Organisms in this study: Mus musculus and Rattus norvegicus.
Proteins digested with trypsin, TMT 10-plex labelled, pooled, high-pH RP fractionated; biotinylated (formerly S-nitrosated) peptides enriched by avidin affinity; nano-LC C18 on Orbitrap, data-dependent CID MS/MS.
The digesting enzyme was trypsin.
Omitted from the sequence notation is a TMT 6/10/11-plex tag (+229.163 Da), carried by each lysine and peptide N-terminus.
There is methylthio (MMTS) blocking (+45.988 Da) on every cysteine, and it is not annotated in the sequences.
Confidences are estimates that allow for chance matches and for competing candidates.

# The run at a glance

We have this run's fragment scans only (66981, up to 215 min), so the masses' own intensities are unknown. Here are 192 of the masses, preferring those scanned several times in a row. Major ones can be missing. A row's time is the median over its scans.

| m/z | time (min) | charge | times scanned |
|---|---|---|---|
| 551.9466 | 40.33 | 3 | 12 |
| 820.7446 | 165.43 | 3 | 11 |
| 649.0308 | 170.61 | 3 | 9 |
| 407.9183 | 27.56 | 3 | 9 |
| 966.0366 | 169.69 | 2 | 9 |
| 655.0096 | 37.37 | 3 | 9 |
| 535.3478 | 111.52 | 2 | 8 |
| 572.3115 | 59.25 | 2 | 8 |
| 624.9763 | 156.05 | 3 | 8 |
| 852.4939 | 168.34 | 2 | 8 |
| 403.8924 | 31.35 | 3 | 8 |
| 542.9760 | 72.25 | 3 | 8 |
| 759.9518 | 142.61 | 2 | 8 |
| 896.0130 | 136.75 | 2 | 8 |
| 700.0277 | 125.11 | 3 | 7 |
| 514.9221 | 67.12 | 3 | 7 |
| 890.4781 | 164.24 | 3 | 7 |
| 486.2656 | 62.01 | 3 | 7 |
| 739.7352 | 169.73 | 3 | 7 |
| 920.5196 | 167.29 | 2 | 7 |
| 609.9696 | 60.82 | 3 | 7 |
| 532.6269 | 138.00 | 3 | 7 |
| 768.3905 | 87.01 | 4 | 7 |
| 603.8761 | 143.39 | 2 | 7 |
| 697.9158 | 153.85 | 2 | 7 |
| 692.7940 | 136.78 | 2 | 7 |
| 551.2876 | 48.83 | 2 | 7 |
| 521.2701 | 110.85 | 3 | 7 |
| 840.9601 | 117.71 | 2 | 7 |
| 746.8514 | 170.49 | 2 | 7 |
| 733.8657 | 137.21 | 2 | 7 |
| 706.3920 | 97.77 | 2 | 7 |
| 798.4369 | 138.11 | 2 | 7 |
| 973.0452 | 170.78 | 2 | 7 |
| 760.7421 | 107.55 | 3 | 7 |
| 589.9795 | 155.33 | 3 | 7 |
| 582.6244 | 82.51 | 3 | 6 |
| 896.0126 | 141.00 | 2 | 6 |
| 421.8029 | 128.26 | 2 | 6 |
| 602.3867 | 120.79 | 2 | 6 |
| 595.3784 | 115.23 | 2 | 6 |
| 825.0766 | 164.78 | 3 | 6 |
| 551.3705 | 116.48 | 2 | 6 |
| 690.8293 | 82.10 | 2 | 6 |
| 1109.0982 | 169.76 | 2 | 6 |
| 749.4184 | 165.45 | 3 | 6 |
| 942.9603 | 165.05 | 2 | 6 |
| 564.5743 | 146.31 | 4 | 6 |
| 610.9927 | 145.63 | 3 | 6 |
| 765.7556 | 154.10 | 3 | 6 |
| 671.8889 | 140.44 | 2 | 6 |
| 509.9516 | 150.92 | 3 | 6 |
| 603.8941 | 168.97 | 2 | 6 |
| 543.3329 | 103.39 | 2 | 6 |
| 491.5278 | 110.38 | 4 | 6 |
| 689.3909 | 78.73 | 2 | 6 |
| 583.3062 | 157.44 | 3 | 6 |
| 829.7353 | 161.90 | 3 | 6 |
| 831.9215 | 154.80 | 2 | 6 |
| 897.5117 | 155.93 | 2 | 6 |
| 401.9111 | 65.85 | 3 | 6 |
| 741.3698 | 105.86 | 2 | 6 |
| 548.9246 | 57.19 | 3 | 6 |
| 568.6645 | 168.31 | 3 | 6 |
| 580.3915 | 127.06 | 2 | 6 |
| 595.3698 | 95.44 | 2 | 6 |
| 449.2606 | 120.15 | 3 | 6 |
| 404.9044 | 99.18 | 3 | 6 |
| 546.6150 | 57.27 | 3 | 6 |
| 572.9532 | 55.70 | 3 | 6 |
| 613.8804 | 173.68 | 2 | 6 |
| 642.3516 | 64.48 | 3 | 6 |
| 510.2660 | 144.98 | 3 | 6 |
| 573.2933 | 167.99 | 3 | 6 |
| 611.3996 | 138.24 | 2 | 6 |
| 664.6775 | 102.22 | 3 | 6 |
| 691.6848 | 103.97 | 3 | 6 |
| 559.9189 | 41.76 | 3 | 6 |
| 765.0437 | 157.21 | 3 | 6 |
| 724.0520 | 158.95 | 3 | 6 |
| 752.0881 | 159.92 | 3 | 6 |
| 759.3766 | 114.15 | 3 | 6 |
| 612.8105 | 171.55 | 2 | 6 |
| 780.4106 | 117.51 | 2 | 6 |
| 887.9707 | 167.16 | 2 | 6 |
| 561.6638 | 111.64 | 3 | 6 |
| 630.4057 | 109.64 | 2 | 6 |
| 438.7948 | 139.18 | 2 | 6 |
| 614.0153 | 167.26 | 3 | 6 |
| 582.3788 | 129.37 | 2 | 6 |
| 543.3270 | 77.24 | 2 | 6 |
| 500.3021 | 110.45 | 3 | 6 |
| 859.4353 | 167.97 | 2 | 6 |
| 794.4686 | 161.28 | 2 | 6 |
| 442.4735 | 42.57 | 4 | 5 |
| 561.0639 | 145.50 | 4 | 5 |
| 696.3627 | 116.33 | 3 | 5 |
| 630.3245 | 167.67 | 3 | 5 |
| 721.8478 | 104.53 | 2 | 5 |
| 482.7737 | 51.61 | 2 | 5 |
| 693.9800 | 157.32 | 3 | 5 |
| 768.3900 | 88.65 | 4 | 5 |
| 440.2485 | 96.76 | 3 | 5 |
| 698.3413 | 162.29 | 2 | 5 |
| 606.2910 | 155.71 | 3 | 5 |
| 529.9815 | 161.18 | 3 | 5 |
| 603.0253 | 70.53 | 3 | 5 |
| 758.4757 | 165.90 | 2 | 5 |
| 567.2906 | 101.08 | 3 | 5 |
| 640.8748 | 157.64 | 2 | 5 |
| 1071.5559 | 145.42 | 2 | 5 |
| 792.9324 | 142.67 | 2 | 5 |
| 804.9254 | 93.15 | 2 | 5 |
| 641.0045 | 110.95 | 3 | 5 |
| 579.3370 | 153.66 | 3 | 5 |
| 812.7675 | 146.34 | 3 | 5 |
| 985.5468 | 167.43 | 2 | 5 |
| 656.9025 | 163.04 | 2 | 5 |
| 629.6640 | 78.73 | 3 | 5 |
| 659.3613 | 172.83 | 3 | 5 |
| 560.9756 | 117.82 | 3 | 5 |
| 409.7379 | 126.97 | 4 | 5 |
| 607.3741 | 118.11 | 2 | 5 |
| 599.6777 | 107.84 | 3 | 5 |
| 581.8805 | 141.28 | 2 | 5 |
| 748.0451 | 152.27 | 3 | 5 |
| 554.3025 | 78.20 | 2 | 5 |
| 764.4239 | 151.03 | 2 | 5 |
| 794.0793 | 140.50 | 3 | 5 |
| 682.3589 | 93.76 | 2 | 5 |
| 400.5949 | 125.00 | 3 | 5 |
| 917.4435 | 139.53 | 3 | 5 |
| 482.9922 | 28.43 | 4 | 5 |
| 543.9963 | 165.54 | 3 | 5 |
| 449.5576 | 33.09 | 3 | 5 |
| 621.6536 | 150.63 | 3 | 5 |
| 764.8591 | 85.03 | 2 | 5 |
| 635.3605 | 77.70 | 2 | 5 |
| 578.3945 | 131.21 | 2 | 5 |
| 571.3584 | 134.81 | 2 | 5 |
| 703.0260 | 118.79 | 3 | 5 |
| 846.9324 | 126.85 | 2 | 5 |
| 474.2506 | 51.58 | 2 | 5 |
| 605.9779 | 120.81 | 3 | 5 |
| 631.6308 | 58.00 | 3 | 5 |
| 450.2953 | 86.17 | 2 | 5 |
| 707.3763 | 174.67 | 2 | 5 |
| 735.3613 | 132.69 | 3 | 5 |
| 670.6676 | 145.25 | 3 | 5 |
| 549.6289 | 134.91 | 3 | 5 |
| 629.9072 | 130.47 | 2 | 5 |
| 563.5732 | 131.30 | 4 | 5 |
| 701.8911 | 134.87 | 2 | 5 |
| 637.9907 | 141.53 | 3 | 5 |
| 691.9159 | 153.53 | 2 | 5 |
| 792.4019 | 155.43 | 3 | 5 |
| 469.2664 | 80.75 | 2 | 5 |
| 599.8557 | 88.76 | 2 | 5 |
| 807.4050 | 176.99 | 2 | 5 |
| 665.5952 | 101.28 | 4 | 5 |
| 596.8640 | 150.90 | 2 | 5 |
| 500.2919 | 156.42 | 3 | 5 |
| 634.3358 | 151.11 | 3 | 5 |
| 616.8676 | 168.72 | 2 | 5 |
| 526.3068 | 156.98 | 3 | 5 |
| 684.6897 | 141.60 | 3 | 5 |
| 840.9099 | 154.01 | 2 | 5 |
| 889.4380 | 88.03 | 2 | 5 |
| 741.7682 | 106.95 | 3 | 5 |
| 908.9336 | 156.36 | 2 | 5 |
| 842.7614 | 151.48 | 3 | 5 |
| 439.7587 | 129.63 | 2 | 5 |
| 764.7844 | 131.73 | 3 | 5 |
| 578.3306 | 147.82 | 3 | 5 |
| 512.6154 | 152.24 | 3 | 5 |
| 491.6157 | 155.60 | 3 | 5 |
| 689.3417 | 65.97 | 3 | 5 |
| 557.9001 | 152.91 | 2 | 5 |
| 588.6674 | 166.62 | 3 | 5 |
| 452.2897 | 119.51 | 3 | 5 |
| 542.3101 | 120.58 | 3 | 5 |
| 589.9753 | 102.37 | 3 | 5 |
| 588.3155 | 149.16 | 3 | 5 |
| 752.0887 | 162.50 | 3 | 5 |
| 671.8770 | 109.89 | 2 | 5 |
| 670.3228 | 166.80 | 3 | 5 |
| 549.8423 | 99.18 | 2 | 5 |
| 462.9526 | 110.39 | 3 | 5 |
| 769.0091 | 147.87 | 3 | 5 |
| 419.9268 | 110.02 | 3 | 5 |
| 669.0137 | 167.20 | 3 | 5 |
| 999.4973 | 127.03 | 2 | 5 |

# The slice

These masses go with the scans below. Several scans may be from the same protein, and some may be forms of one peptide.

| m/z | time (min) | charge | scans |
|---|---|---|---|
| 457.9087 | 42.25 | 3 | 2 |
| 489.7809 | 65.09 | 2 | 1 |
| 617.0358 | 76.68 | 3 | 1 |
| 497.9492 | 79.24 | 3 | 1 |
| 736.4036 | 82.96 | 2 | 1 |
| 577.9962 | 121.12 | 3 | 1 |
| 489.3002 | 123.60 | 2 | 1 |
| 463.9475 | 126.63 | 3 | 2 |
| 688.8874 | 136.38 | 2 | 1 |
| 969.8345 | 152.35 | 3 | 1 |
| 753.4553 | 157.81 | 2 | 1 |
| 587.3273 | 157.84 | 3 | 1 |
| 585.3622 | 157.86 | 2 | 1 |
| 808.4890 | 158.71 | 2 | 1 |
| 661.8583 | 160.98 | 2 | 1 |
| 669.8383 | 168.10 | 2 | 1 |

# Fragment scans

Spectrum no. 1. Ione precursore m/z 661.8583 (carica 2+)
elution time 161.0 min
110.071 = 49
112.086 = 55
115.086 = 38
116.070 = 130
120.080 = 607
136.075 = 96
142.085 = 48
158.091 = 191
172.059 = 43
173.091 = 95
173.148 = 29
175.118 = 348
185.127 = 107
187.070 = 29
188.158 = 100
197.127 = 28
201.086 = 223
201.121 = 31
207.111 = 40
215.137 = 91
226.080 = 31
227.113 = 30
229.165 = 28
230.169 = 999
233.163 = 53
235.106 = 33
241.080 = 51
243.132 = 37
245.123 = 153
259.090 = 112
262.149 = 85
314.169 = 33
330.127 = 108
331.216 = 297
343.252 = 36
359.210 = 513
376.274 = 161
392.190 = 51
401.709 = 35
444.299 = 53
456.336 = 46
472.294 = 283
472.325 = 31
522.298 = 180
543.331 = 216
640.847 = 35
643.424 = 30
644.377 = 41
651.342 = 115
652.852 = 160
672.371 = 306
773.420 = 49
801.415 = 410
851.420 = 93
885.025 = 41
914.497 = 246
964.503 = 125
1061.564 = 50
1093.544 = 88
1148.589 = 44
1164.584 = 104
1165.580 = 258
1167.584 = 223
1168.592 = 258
Putative IDs:
1. EIAEELFSR | almost certain
Protein: AMP deaminase 2 (Ampd2, Q02356, Rattus norvegicus)
Assigned peaks: 175.118 = y1, 262.149 = y2, 522.298 = y4, 651.342 = y5, 851.420 = y7, 964.503 = y8, 359.210 = b1, 472.294 = b2, 543.331 = b3, 672.371 = b4, 801.415 = b5, 914.497 = b6, 1061.564 = b7, 1148.589 = b8, 158.091 = y1-NH3, 245.123 = y2-NH3, 392.190 = y3-NH3, 331.216 = a1, 444.299 = a2, 644.377 = a4, 773.420 = a5, 652.852 = p-H2O^2+, 173.091 = internal AE-CO, 185.127 = internal IA, 201.086 = internal AE, 207.111 = internal FS-CO, 215.137 = internal EL-CO, 235.106 = internal FS, 241.080 = internal EE-H2O, 243.132 = internal EL, 259.090 = internal EE, 314.169 = internal IAE, 330.127 = internal AEE, 112.086 = immonium R-NH3, 120.080 = immonium F, 230.169 = whole tag

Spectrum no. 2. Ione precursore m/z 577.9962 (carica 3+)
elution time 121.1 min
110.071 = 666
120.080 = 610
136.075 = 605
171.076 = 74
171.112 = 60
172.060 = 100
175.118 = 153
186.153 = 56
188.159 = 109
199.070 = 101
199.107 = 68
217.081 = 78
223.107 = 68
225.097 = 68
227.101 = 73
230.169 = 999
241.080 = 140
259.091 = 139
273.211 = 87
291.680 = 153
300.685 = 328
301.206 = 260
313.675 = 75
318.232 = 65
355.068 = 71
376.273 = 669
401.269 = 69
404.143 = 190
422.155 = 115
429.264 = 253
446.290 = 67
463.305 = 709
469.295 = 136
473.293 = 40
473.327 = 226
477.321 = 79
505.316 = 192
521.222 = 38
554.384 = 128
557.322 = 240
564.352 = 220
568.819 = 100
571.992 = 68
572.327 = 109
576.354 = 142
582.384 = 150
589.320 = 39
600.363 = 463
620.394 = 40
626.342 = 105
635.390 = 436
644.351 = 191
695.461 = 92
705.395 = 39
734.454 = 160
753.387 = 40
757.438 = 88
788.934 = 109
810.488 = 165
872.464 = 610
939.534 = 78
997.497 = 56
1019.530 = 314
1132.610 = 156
Putative IDs:
1. AQQSLN[Deamidated]FIHSK | almost certain
Protein: Kinectin 1 (Ktn1, A0A8I6A4W2, Rattus norvegicus)
Assigned peaks: 376.273 = y1, 463.305 = y2, 600.363 = y3, 300.685 = y3^2+, 301.206 = b1, 429.264 = b2, 557.322 = b3, 644.351 = b4, 757.438 = b5, 872.464 = b6, 1019.530 = b7, 1132.610 = b8, 291.680 = y3-H2O^2+, 626.342 = b4-H2O, 273.211 = a1, 401.269 = a2, 571.992 = p-H2O^3+, 225.097 = internal HS, 110.071 = immonium H, 120.080 = immonium F, 230.169 = whole tag, 572.327 = p-H2O^3+ M+1

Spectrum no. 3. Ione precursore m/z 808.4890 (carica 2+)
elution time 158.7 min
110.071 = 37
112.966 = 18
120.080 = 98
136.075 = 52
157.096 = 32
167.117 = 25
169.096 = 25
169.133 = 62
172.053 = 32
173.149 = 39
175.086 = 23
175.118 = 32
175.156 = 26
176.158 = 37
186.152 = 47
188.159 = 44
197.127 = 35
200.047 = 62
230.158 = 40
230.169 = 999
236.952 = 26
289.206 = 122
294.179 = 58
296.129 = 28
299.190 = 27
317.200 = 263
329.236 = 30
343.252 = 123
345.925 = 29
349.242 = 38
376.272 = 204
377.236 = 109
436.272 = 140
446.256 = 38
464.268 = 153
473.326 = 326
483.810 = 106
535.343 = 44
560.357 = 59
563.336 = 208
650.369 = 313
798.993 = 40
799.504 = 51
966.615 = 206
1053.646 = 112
Putative IDs:
1. SFVSPPVLSPK | almost certain
Protein: N-alpha-acetyltransferase 35, NatC auxiliary subunit (Naa35, Q6DKG0, Rattus norvegicus)
Assigned peaks: 376.272 = y1, 473.326 = y2, 560.357 = y3, 966.615 = y7, 483.810 = y7^2+, 1053.646 = y8, 317.200 = b1, 464.268 = b2, 563.336 = b3, 650.369 = b4, 446.256 = b2-H2O, 289.206 = a1, 436.272 = a2, 535.343 = a3, 169.133 = internal PV-CO, 197.127 = internal PV, 294.179 = internal PPV, 120.080 = immonium F, 230.169 = whole tag

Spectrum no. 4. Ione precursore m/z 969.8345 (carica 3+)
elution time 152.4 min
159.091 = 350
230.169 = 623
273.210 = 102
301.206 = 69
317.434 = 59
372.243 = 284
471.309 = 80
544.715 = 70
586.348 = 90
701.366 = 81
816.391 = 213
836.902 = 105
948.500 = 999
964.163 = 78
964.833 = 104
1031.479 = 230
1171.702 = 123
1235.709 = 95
Putative IDs:
1. AAVDDDASGWELNVPEKM[Oxidation]EK | highly likely
Protein: N-alpha-acetyltransferase 35, NatC auxiliary subunit (Naa35, Q6DKG0, Rattus norvegicus)
Assigned peaks: 1235.709 = y6, 301.206 = b1, 372.243 = b2, 471.309 = b3, 701.366 = b5, 816.391 = b6, 1031.479 = b9, 1171.702 = y6-CH4SO, 273.210 = a1, 948.500 = p-CH4SO^3+, 964.163 = p-NH3^3+, 159.091 = immonium W, 230.169 = whole tag

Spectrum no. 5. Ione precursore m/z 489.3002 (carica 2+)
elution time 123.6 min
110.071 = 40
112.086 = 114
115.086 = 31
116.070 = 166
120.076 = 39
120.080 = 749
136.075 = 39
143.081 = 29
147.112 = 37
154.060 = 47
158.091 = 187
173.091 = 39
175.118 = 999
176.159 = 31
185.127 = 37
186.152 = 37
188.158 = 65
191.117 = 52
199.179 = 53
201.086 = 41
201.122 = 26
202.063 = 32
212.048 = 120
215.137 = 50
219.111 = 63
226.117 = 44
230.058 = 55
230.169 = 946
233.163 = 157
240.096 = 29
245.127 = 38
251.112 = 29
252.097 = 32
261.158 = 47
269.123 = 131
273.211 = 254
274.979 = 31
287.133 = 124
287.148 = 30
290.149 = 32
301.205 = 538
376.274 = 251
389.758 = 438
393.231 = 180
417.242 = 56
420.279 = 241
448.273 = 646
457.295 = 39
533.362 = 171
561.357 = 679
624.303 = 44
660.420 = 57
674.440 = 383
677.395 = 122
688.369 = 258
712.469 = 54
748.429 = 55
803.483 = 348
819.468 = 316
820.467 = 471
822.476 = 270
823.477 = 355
Putative IDs: none found

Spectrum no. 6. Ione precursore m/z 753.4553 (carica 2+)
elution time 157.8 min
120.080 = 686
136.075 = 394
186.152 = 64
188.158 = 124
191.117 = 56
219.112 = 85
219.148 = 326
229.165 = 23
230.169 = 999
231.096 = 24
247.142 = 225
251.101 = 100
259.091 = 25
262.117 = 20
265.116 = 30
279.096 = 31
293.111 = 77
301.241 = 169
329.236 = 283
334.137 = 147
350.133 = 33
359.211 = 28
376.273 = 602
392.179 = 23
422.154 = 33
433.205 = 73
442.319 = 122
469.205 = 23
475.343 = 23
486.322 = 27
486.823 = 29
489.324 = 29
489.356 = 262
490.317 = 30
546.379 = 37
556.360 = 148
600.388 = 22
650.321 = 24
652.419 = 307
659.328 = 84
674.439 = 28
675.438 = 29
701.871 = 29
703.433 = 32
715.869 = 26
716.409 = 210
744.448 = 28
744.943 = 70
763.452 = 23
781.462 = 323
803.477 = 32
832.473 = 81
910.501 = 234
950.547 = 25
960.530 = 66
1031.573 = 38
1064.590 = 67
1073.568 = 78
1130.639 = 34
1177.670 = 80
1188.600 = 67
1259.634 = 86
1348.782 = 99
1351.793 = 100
Putative IDs:
1. VLNFEQAVK | almost certain
Protein: N-alpha-acetyltransferase 35, NatC auxiliary subunit (Naa35, Q6DKG0, Rattus norvegicus)
Assigned peaks: 376.273 = y1, 475.343 = y2, 546.379 = y3, 674.439 = y4, 803.477 = y5, 950.547 = y6, 1064.590 = y7, 1177.670 = y8, 329.236 = b1, 442.319 = b2, 556.360 = b3, 703.433 = b4, 832.473 = b5, 960.530 = b6, 1031.573 = b7, 1130.639 = b8, 301.241 = a1, 675.438 = a4, 744.448 = p-H2O^2+, 744.943 = p-NH3^2+, 120.080 = immonium F, 230.169 = whole tag

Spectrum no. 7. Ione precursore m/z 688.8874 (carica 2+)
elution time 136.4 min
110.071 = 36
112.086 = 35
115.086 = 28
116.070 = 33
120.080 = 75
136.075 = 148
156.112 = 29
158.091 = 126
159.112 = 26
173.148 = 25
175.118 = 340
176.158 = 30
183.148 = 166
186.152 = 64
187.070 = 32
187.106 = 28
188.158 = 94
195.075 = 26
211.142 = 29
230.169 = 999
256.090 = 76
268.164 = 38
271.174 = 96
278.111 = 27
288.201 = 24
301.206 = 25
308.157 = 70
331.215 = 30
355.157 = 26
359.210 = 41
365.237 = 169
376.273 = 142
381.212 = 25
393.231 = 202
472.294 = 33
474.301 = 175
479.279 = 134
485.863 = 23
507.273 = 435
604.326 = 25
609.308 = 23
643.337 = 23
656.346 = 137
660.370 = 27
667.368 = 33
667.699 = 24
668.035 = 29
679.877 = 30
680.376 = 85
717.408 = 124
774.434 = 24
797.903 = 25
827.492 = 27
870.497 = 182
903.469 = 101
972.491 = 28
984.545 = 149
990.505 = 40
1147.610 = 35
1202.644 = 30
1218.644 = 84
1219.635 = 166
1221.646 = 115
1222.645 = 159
Putative IDs:
1. YNPIGESVLR | almost certain
Protein: AMP deaminase 2 (Ampd2, Q02356, Rattus norvegicus)
Assigned peaks: 175.118 = y1, 288.201 = y2, 474.301 = y4, 660.370 = y6, 870.497 = y8, 984.545 = y9, 393.231 = b1, 507.273 = b2, 604.326 = b3, 717.408 = b4, 774.434 = b5, 903.469 = b6, 990.505 = b7, 1202.644 = b9, 158.091 = y1-NH3, 271.174 = y2-NH3, 643.337 = y6-NH3, 972.491 = b7-H2O, 365.237 = a1, 479.279 = a2, 679.877 = p-H2O^2+, 680.376 = p-NH3^2+, 159.112 = internal SV-CO, 183.148 = internal PI-CO, 187.070 = internal GE, 187.106 = internal SV, 211.142 = internal PI, 268.164 = internal PIG, 112.086 = immonium R-NH3, 136.075 = immonium Y, 230.169 = whole tag

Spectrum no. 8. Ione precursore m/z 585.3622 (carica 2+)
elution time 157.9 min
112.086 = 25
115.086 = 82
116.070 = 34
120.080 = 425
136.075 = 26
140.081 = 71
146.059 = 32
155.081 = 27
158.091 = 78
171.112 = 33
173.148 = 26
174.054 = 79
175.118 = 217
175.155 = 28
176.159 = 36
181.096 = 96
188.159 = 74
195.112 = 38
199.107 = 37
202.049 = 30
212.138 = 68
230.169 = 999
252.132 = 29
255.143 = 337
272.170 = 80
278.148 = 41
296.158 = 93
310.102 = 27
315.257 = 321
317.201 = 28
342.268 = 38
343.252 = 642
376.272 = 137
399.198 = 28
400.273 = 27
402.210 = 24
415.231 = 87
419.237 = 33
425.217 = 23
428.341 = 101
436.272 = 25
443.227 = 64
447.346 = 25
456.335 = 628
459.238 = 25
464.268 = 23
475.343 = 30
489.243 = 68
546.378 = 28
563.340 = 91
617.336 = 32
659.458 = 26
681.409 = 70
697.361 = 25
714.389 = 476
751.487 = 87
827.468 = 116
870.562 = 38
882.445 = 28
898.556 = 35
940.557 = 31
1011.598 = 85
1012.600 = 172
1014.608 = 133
Putative IDs:
1. LLPPTFPR | almost certain
Protein: N-alpha-acetyltransferase 35, NatC auxiliary subunit (Naa35, Q6DKG0, Rattus norvegicus)
Assigned peaks: 175.118 = y1, 272.170 = y2, 419.237 = y3, 617.336 = y5, 714.389 = y6, 827.468 = y7, 343.252 = b1, 456.335 = b2, 751.487 = b5, 898.556 = b6, 158.091 = y1-NH3, 255.143 = y2-NH3, 402.210 = y3-NH3, 252.132 = y4-NH3^2+, 697.361 = y6-NH3, 315.257 = a1, 428.341 = a2, 870.562 = a6, 171.112 = internal PT-CO, 181.096 = internal PT-H2O, 195.112 = internal PP, 199.107 = internal PT, 278.148 = internal PPT-H2O, 296.158 = internal PPT, 443.227 = internal PPTF, 112.086 = immonium R-NH3, 120.080 = immonium F, 230.169 = whole tag

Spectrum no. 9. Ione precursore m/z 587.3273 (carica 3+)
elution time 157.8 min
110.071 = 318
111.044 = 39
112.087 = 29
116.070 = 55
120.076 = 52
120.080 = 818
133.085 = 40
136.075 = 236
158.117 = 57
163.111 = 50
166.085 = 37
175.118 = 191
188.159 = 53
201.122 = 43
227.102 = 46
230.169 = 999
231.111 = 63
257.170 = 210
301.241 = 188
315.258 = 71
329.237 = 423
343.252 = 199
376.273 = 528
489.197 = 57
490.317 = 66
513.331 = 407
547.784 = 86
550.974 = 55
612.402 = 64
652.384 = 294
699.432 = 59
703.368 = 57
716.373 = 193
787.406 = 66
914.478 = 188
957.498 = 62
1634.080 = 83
Putative IDs:
1. VPPEFDFSVHK | almost certain
Protein: N-alpha-acetyltransferase 35, NatC auxiliary subunit (Naa35, Q6DKG0, Rattus norvegicus)
Assigned peaks: 376.273 = y1, 513.331 = y2, 257.170 = y2^2+, 612.402 = y3, 699.432 = y4, 716.373 = y10^2+, 329.237 = b1, 652.384 = b4, 914.478 = b6, 301.241 = a1, 227.102 = internal PE, 489.197 = internal PEFD, 110.071 = immonium H, 120.080 = immonium F, 230.169 = whole tag

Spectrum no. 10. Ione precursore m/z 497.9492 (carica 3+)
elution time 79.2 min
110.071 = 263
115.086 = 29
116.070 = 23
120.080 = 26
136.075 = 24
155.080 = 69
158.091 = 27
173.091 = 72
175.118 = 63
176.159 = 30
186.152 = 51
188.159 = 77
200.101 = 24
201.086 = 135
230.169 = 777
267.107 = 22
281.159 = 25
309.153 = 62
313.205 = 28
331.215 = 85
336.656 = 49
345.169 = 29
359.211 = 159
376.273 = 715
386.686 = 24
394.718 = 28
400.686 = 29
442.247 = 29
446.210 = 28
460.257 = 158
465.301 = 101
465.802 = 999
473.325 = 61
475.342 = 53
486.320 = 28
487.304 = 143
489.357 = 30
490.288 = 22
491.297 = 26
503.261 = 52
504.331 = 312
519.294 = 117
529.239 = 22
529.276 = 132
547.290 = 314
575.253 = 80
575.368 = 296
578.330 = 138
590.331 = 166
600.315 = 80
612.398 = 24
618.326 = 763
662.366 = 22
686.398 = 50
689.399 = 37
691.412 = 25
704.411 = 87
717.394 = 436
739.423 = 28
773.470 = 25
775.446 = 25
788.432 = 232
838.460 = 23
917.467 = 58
Putative IDs:
1. ETSAVAEAQK | almost certain
Protein: N-alpha-acetyltransferase 35, NatC auxiliary subunit (Naa35, Q6DKG0, Rattus norvegicus)
Assigned peaks: 376.273 = y1, 504.331 = y2, 575.368 = y3, 704.411 = y4, 775.446 = y5, 359.211 = b1, 460.257 = b2, 547.290 = b3, 618.326 = b4, 717.394 = b5, 788.432 = b6, 917.467 = b7, 486.320 = y2-H2O, 487.304 = y2-NH3, 686.398 = y4-H2O, 442.247 = b2-H2O, 529.276 = b3-H2O, 600.315 = b4-H2O, 331.215 = a1, 519.294 = a3, 590.331 = a4, 689.399 = a5, 173.091 = internal AE-CO, 200.101 = internal AQ, 201.086 = internal AE, 230.169 = whole tag

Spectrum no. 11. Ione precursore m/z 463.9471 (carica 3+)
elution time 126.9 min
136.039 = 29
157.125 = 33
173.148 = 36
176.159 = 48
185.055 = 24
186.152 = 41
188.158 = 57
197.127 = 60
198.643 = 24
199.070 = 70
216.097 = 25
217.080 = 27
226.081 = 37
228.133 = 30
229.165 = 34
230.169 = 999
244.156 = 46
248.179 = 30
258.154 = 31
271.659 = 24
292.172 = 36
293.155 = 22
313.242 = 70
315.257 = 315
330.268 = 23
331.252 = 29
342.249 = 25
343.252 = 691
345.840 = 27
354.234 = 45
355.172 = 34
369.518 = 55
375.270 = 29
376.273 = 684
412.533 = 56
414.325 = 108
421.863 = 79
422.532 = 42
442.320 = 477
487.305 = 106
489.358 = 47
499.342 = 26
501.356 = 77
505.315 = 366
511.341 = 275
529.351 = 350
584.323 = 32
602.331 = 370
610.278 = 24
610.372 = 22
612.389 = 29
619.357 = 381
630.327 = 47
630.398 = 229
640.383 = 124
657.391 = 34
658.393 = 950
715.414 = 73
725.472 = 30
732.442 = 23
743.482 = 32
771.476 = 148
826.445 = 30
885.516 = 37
Putative IDs:
1. LVSELNEK | almost certain
Protein: Kinectin 1 (Ktn1, A0A8I6A4W2, Rattus norvegicus)
Assigned peaks: 376.273 = y1, 505.315 = y2, 619.357 = y3, 732.442 = y4, 343.252 = b1, 442.320 = b2, 529.351 = b3, 658.393 = b4, 771.476 = b5, 885.516 = b6, 487.305 = y2-H2O, 244.156 = y2-H2O^2+, 602.331 = y3-NH3, 715.414 = y4-NH3, 511.341 = b3-H2O, 640.383 = b4-H2O, 315.257 = a1, 414.325 = a2, 501.356 = a3, 630.398 = a4, 743.482 = a5, 199.070 = internal SE-H2O, 217.080 = internal SE, 228.133 = internal LN, 230.169 = whole tag

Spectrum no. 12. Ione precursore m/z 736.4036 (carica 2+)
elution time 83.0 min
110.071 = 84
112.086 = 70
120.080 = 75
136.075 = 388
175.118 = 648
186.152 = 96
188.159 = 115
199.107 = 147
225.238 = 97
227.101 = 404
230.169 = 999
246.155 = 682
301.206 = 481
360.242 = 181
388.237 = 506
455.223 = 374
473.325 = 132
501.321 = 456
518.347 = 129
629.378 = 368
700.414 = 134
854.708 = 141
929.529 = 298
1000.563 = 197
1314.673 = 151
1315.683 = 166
Putative IDs:
1. ASLQASAAAPEAR | almost certain
Protein: AMP deaminase 2 (Ampd2, Q02356, Rattus norvegicus)
Assigned peaks: 175.118 = y1, 246.155 = y2, 301.206 = b1, 388.237 = b2, 501.321 = b3, 629.378 = b4, 700.414 = b5, 1000.563 = b9, 455.223 = y4-NH3, 360.242 = a2, 473.325 = a3, 199.107 = internal PE-CO, 227.101 = internal PE, 112.086 = immonium R-NH3, 230.169 = whole tag

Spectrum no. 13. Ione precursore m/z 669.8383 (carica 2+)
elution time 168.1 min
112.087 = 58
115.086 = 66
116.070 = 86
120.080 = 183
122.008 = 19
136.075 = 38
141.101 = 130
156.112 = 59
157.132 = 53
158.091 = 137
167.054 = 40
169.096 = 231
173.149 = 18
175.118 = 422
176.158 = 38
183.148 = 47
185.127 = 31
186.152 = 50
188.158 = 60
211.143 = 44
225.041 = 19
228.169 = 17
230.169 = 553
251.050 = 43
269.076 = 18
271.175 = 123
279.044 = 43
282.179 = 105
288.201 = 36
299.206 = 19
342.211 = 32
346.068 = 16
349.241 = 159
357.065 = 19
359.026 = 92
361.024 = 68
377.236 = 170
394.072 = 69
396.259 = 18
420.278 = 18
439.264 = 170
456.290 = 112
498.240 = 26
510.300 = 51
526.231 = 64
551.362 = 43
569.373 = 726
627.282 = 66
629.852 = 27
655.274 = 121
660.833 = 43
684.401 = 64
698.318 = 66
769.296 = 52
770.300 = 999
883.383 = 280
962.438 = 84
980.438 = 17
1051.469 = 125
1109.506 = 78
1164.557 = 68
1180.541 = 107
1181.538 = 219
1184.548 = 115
Putative IDs:
1. FCEDLPALR | almost certain
Protein: Interferon activated gene 204 (Mnda, Q5U2R8, Rattus norvegicus)
Assigned peaks: 175.118 = y1, 288.201 = y2, 456.290 = y4, 569.373 = y5, 684.401 = y6, 962.438 = y8, 377.236 = b1, 526.231 = b2, 655.274 = b3, 770.300 = b4, 883.383 = b5, 980.438 = b6, 1051.469 = b7, 1164.557 = b8, 158.091 = y1-NH3, 271.175 = y2-NH3, 342.211 = y3-NH3, 439.264 = y4-NH3, 349.241 = a1, 498.240 = a2, 627.282 = a3, 660.833 = p-H2O^2+, 141.101 = internal PA-CO, 157.132 = internal AL-CO, 169.096 = internal PA, 183.148 = internal LP-CO, 185.127 = internal AL, 211.143 = internal LP, 251.050 = internal CE-CO, 279.044 = internal CE, 282.179 = internal LPA, 394.072 = internal CED, 112.087 = immonium R-NH3, 120.080 = immonium F, 230.169 = whole tag

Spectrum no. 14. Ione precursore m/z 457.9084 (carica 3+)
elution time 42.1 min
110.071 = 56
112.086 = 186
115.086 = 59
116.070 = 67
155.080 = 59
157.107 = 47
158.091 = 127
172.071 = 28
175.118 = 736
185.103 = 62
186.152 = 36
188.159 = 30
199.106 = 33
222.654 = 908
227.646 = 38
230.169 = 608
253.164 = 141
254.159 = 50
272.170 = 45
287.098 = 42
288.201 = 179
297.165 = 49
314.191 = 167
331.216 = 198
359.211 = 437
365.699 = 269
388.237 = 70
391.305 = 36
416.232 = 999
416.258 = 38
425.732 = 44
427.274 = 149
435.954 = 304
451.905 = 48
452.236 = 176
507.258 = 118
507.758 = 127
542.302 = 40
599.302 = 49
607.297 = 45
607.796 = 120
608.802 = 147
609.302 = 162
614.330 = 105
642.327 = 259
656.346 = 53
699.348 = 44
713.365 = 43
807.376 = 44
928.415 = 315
Putative IDs:
1. EGPEGNDIRR | almost certain
Protein: AMP deaminase 2 (Ampd2, Q02356, Rattus norvegicus)
Assigned peaks: 175.118 = y1, 331.216 = y2, 222.654 = y3^2+, 365.699 = y6^2+, 507.258 = y9^2+, 359.211 = b1, 416.232 = b2, 642.327 = b4, 699.348 = b5, 928.415 = b7, 599.302 = b9^2+, 157.107 = y1-H2O, 158.091 = y1-NH3, 314.191 = y2-NH3, 427.274 = y3-NH3, 542.302 = y4-NH3, 656.346 = y5-NH3, 713.365 = y6-NH3, 388.237 = a2, 614.330 = a4, 451.905 = p-H2O^3+, 452.236 = p-NH3^3+, 155.080 = internal GP, 172.071 = internal GN, 287.098 = internal GND, 112.086 = immonium R-NH3, 230.169 = whole tag, 507.758 = y9^2+ M+1

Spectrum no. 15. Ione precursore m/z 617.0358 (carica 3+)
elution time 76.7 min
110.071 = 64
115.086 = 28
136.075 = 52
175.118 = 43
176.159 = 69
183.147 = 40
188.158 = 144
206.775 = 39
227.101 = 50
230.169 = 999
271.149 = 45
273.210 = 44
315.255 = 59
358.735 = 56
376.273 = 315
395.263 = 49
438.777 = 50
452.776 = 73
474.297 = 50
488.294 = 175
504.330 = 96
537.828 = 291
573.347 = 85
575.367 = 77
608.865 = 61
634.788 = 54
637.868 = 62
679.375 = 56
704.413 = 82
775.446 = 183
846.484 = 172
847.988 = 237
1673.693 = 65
Relative to scan 10, this peptide measures about 357.26 Da heavier. The peaks in common include that scan's y1, y2, y3, y4 and y5.
Putative IDs:
1. KETSAVAEAQK | almost certain
Protein: N-alpha-acetyltransferase 35, NatC auxiliary subunit (Naa35, Q6DKG0, Rattus norvegicus)
Assigned peaks: 376.273 = y1, 504.330 = y2, 575.367 = y3, 704.413 = y4, 775.446 = y5, 358.735 = b2^2+, 452.776 = b4^2+, 488.294 = b5^2+, 537.828 = b6^2+, 573.347 = b7^2+, 637.868 = b8^2+, 230.169 = whole tag

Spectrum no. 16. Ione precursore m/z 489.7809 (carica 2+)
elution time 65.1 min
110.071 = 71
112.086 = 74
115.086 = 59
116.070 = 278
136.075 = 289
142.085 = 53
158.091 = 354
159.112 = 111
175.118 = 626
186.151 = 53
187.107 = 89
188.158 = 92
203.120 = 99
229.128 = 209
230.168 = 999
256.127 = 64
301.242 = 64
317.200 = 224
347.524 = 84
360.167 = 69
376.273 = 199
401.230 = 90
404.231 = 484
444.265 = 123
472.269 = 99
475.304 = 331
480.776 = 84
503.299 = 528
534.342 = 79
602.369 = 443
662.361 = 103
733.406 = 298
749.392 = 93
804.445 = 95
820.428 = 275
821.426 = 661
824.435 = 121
Putative IDs:
1. SSVVMAR | almost certain
Protein: Kinectin 1 (Ktn1, A0A8I6A4W2, Rattus norvegicus)
Assigned peaks: 175.118 = y1, 662.361 = y6, 317.200 = b1, 404.231 = b2, 503.299 = b3, 602.369 = b4, 733.406 = b5, 804.445 = b6, 158.091 = y1-NH3, 229.128 = y2-NH3, 360.167 = y3-NH3, 475.304 = a3, 480.776 = p-H2O^2+, 159.112 = internal SV-CO, 187.107 = internal SV, 112.086 = immonium R-NH3, 230.168 = whole tag

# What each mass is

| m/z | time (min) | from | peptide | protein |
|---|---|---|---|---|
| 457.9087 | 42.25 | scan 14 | EGPEGNDIRR | Ampd2 |
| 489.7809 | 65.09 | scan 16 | SSVVMAR | Ktn1 |
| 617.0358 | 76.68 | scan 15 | KETSAVAEAQK | Naa35 |
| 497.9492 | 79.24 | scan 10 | ETSAVAEAQK | Naa35 |
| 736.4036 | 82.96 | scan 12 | ASLQASAAAPEAR | Ampd2 |
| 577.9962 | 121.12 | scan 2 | AQQSLN[Deamidated]FIHSK | Ktn1 |
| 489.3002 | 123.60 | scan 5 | unassigned | - |
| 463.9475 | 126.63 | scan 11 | LVSELNEK | Ktn1 |
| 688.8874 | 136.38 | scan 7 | YNPIGESVLR | Ampd2 |
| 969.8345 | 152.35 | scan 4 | AAVDDDASGWELNVPEKM[Oxidation]EK | Naa35 |
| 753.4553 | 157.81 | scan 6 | VLNFEQAVK | Naa35 |
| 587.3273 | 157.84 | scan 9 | VPPEFDFSVHK | Naa35 |
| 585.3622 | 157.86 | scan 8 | LLPPTFPR | Naa35 |
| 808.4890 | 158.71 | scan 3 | SFVSPPVLSPK | Naa35 |
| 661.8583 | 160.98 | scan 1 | EIAEELFSR | Ampd2 |
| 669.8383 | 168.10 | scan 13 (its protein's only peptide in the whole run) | FCEDLPALR | Mnda (rests on one peptide) |

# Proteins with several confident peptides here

- Scans 1, 7, 12 and 14: 4 peptides of AMP deaminase 2 (Ampd2, Q02356, Rattus norvegicus). These scans cover residues 20-32, 70-78, 440-449 and 769-778 of its 824 residues.
- Scans 2, 11 and 16: 3 peptides of Kinectin 1 (Ktn1, A0A8I6A4W2, Rattus norvegicus). These scans cover residues 371-377, 460-467 and 1260-1270 of its 1325 residues.
- Scans 3, 4, 6, 8, 9, 10 and 15: 7 peptides of N-alpha-acetyltransferase 35, NatC auxiliary subunit (Naa35, Q6DKG0, Rattus norvegicus). These scans cover residues 5-24, 83-91, 253-263, 308-315, 398-408 and 707-717 of its 725 residues.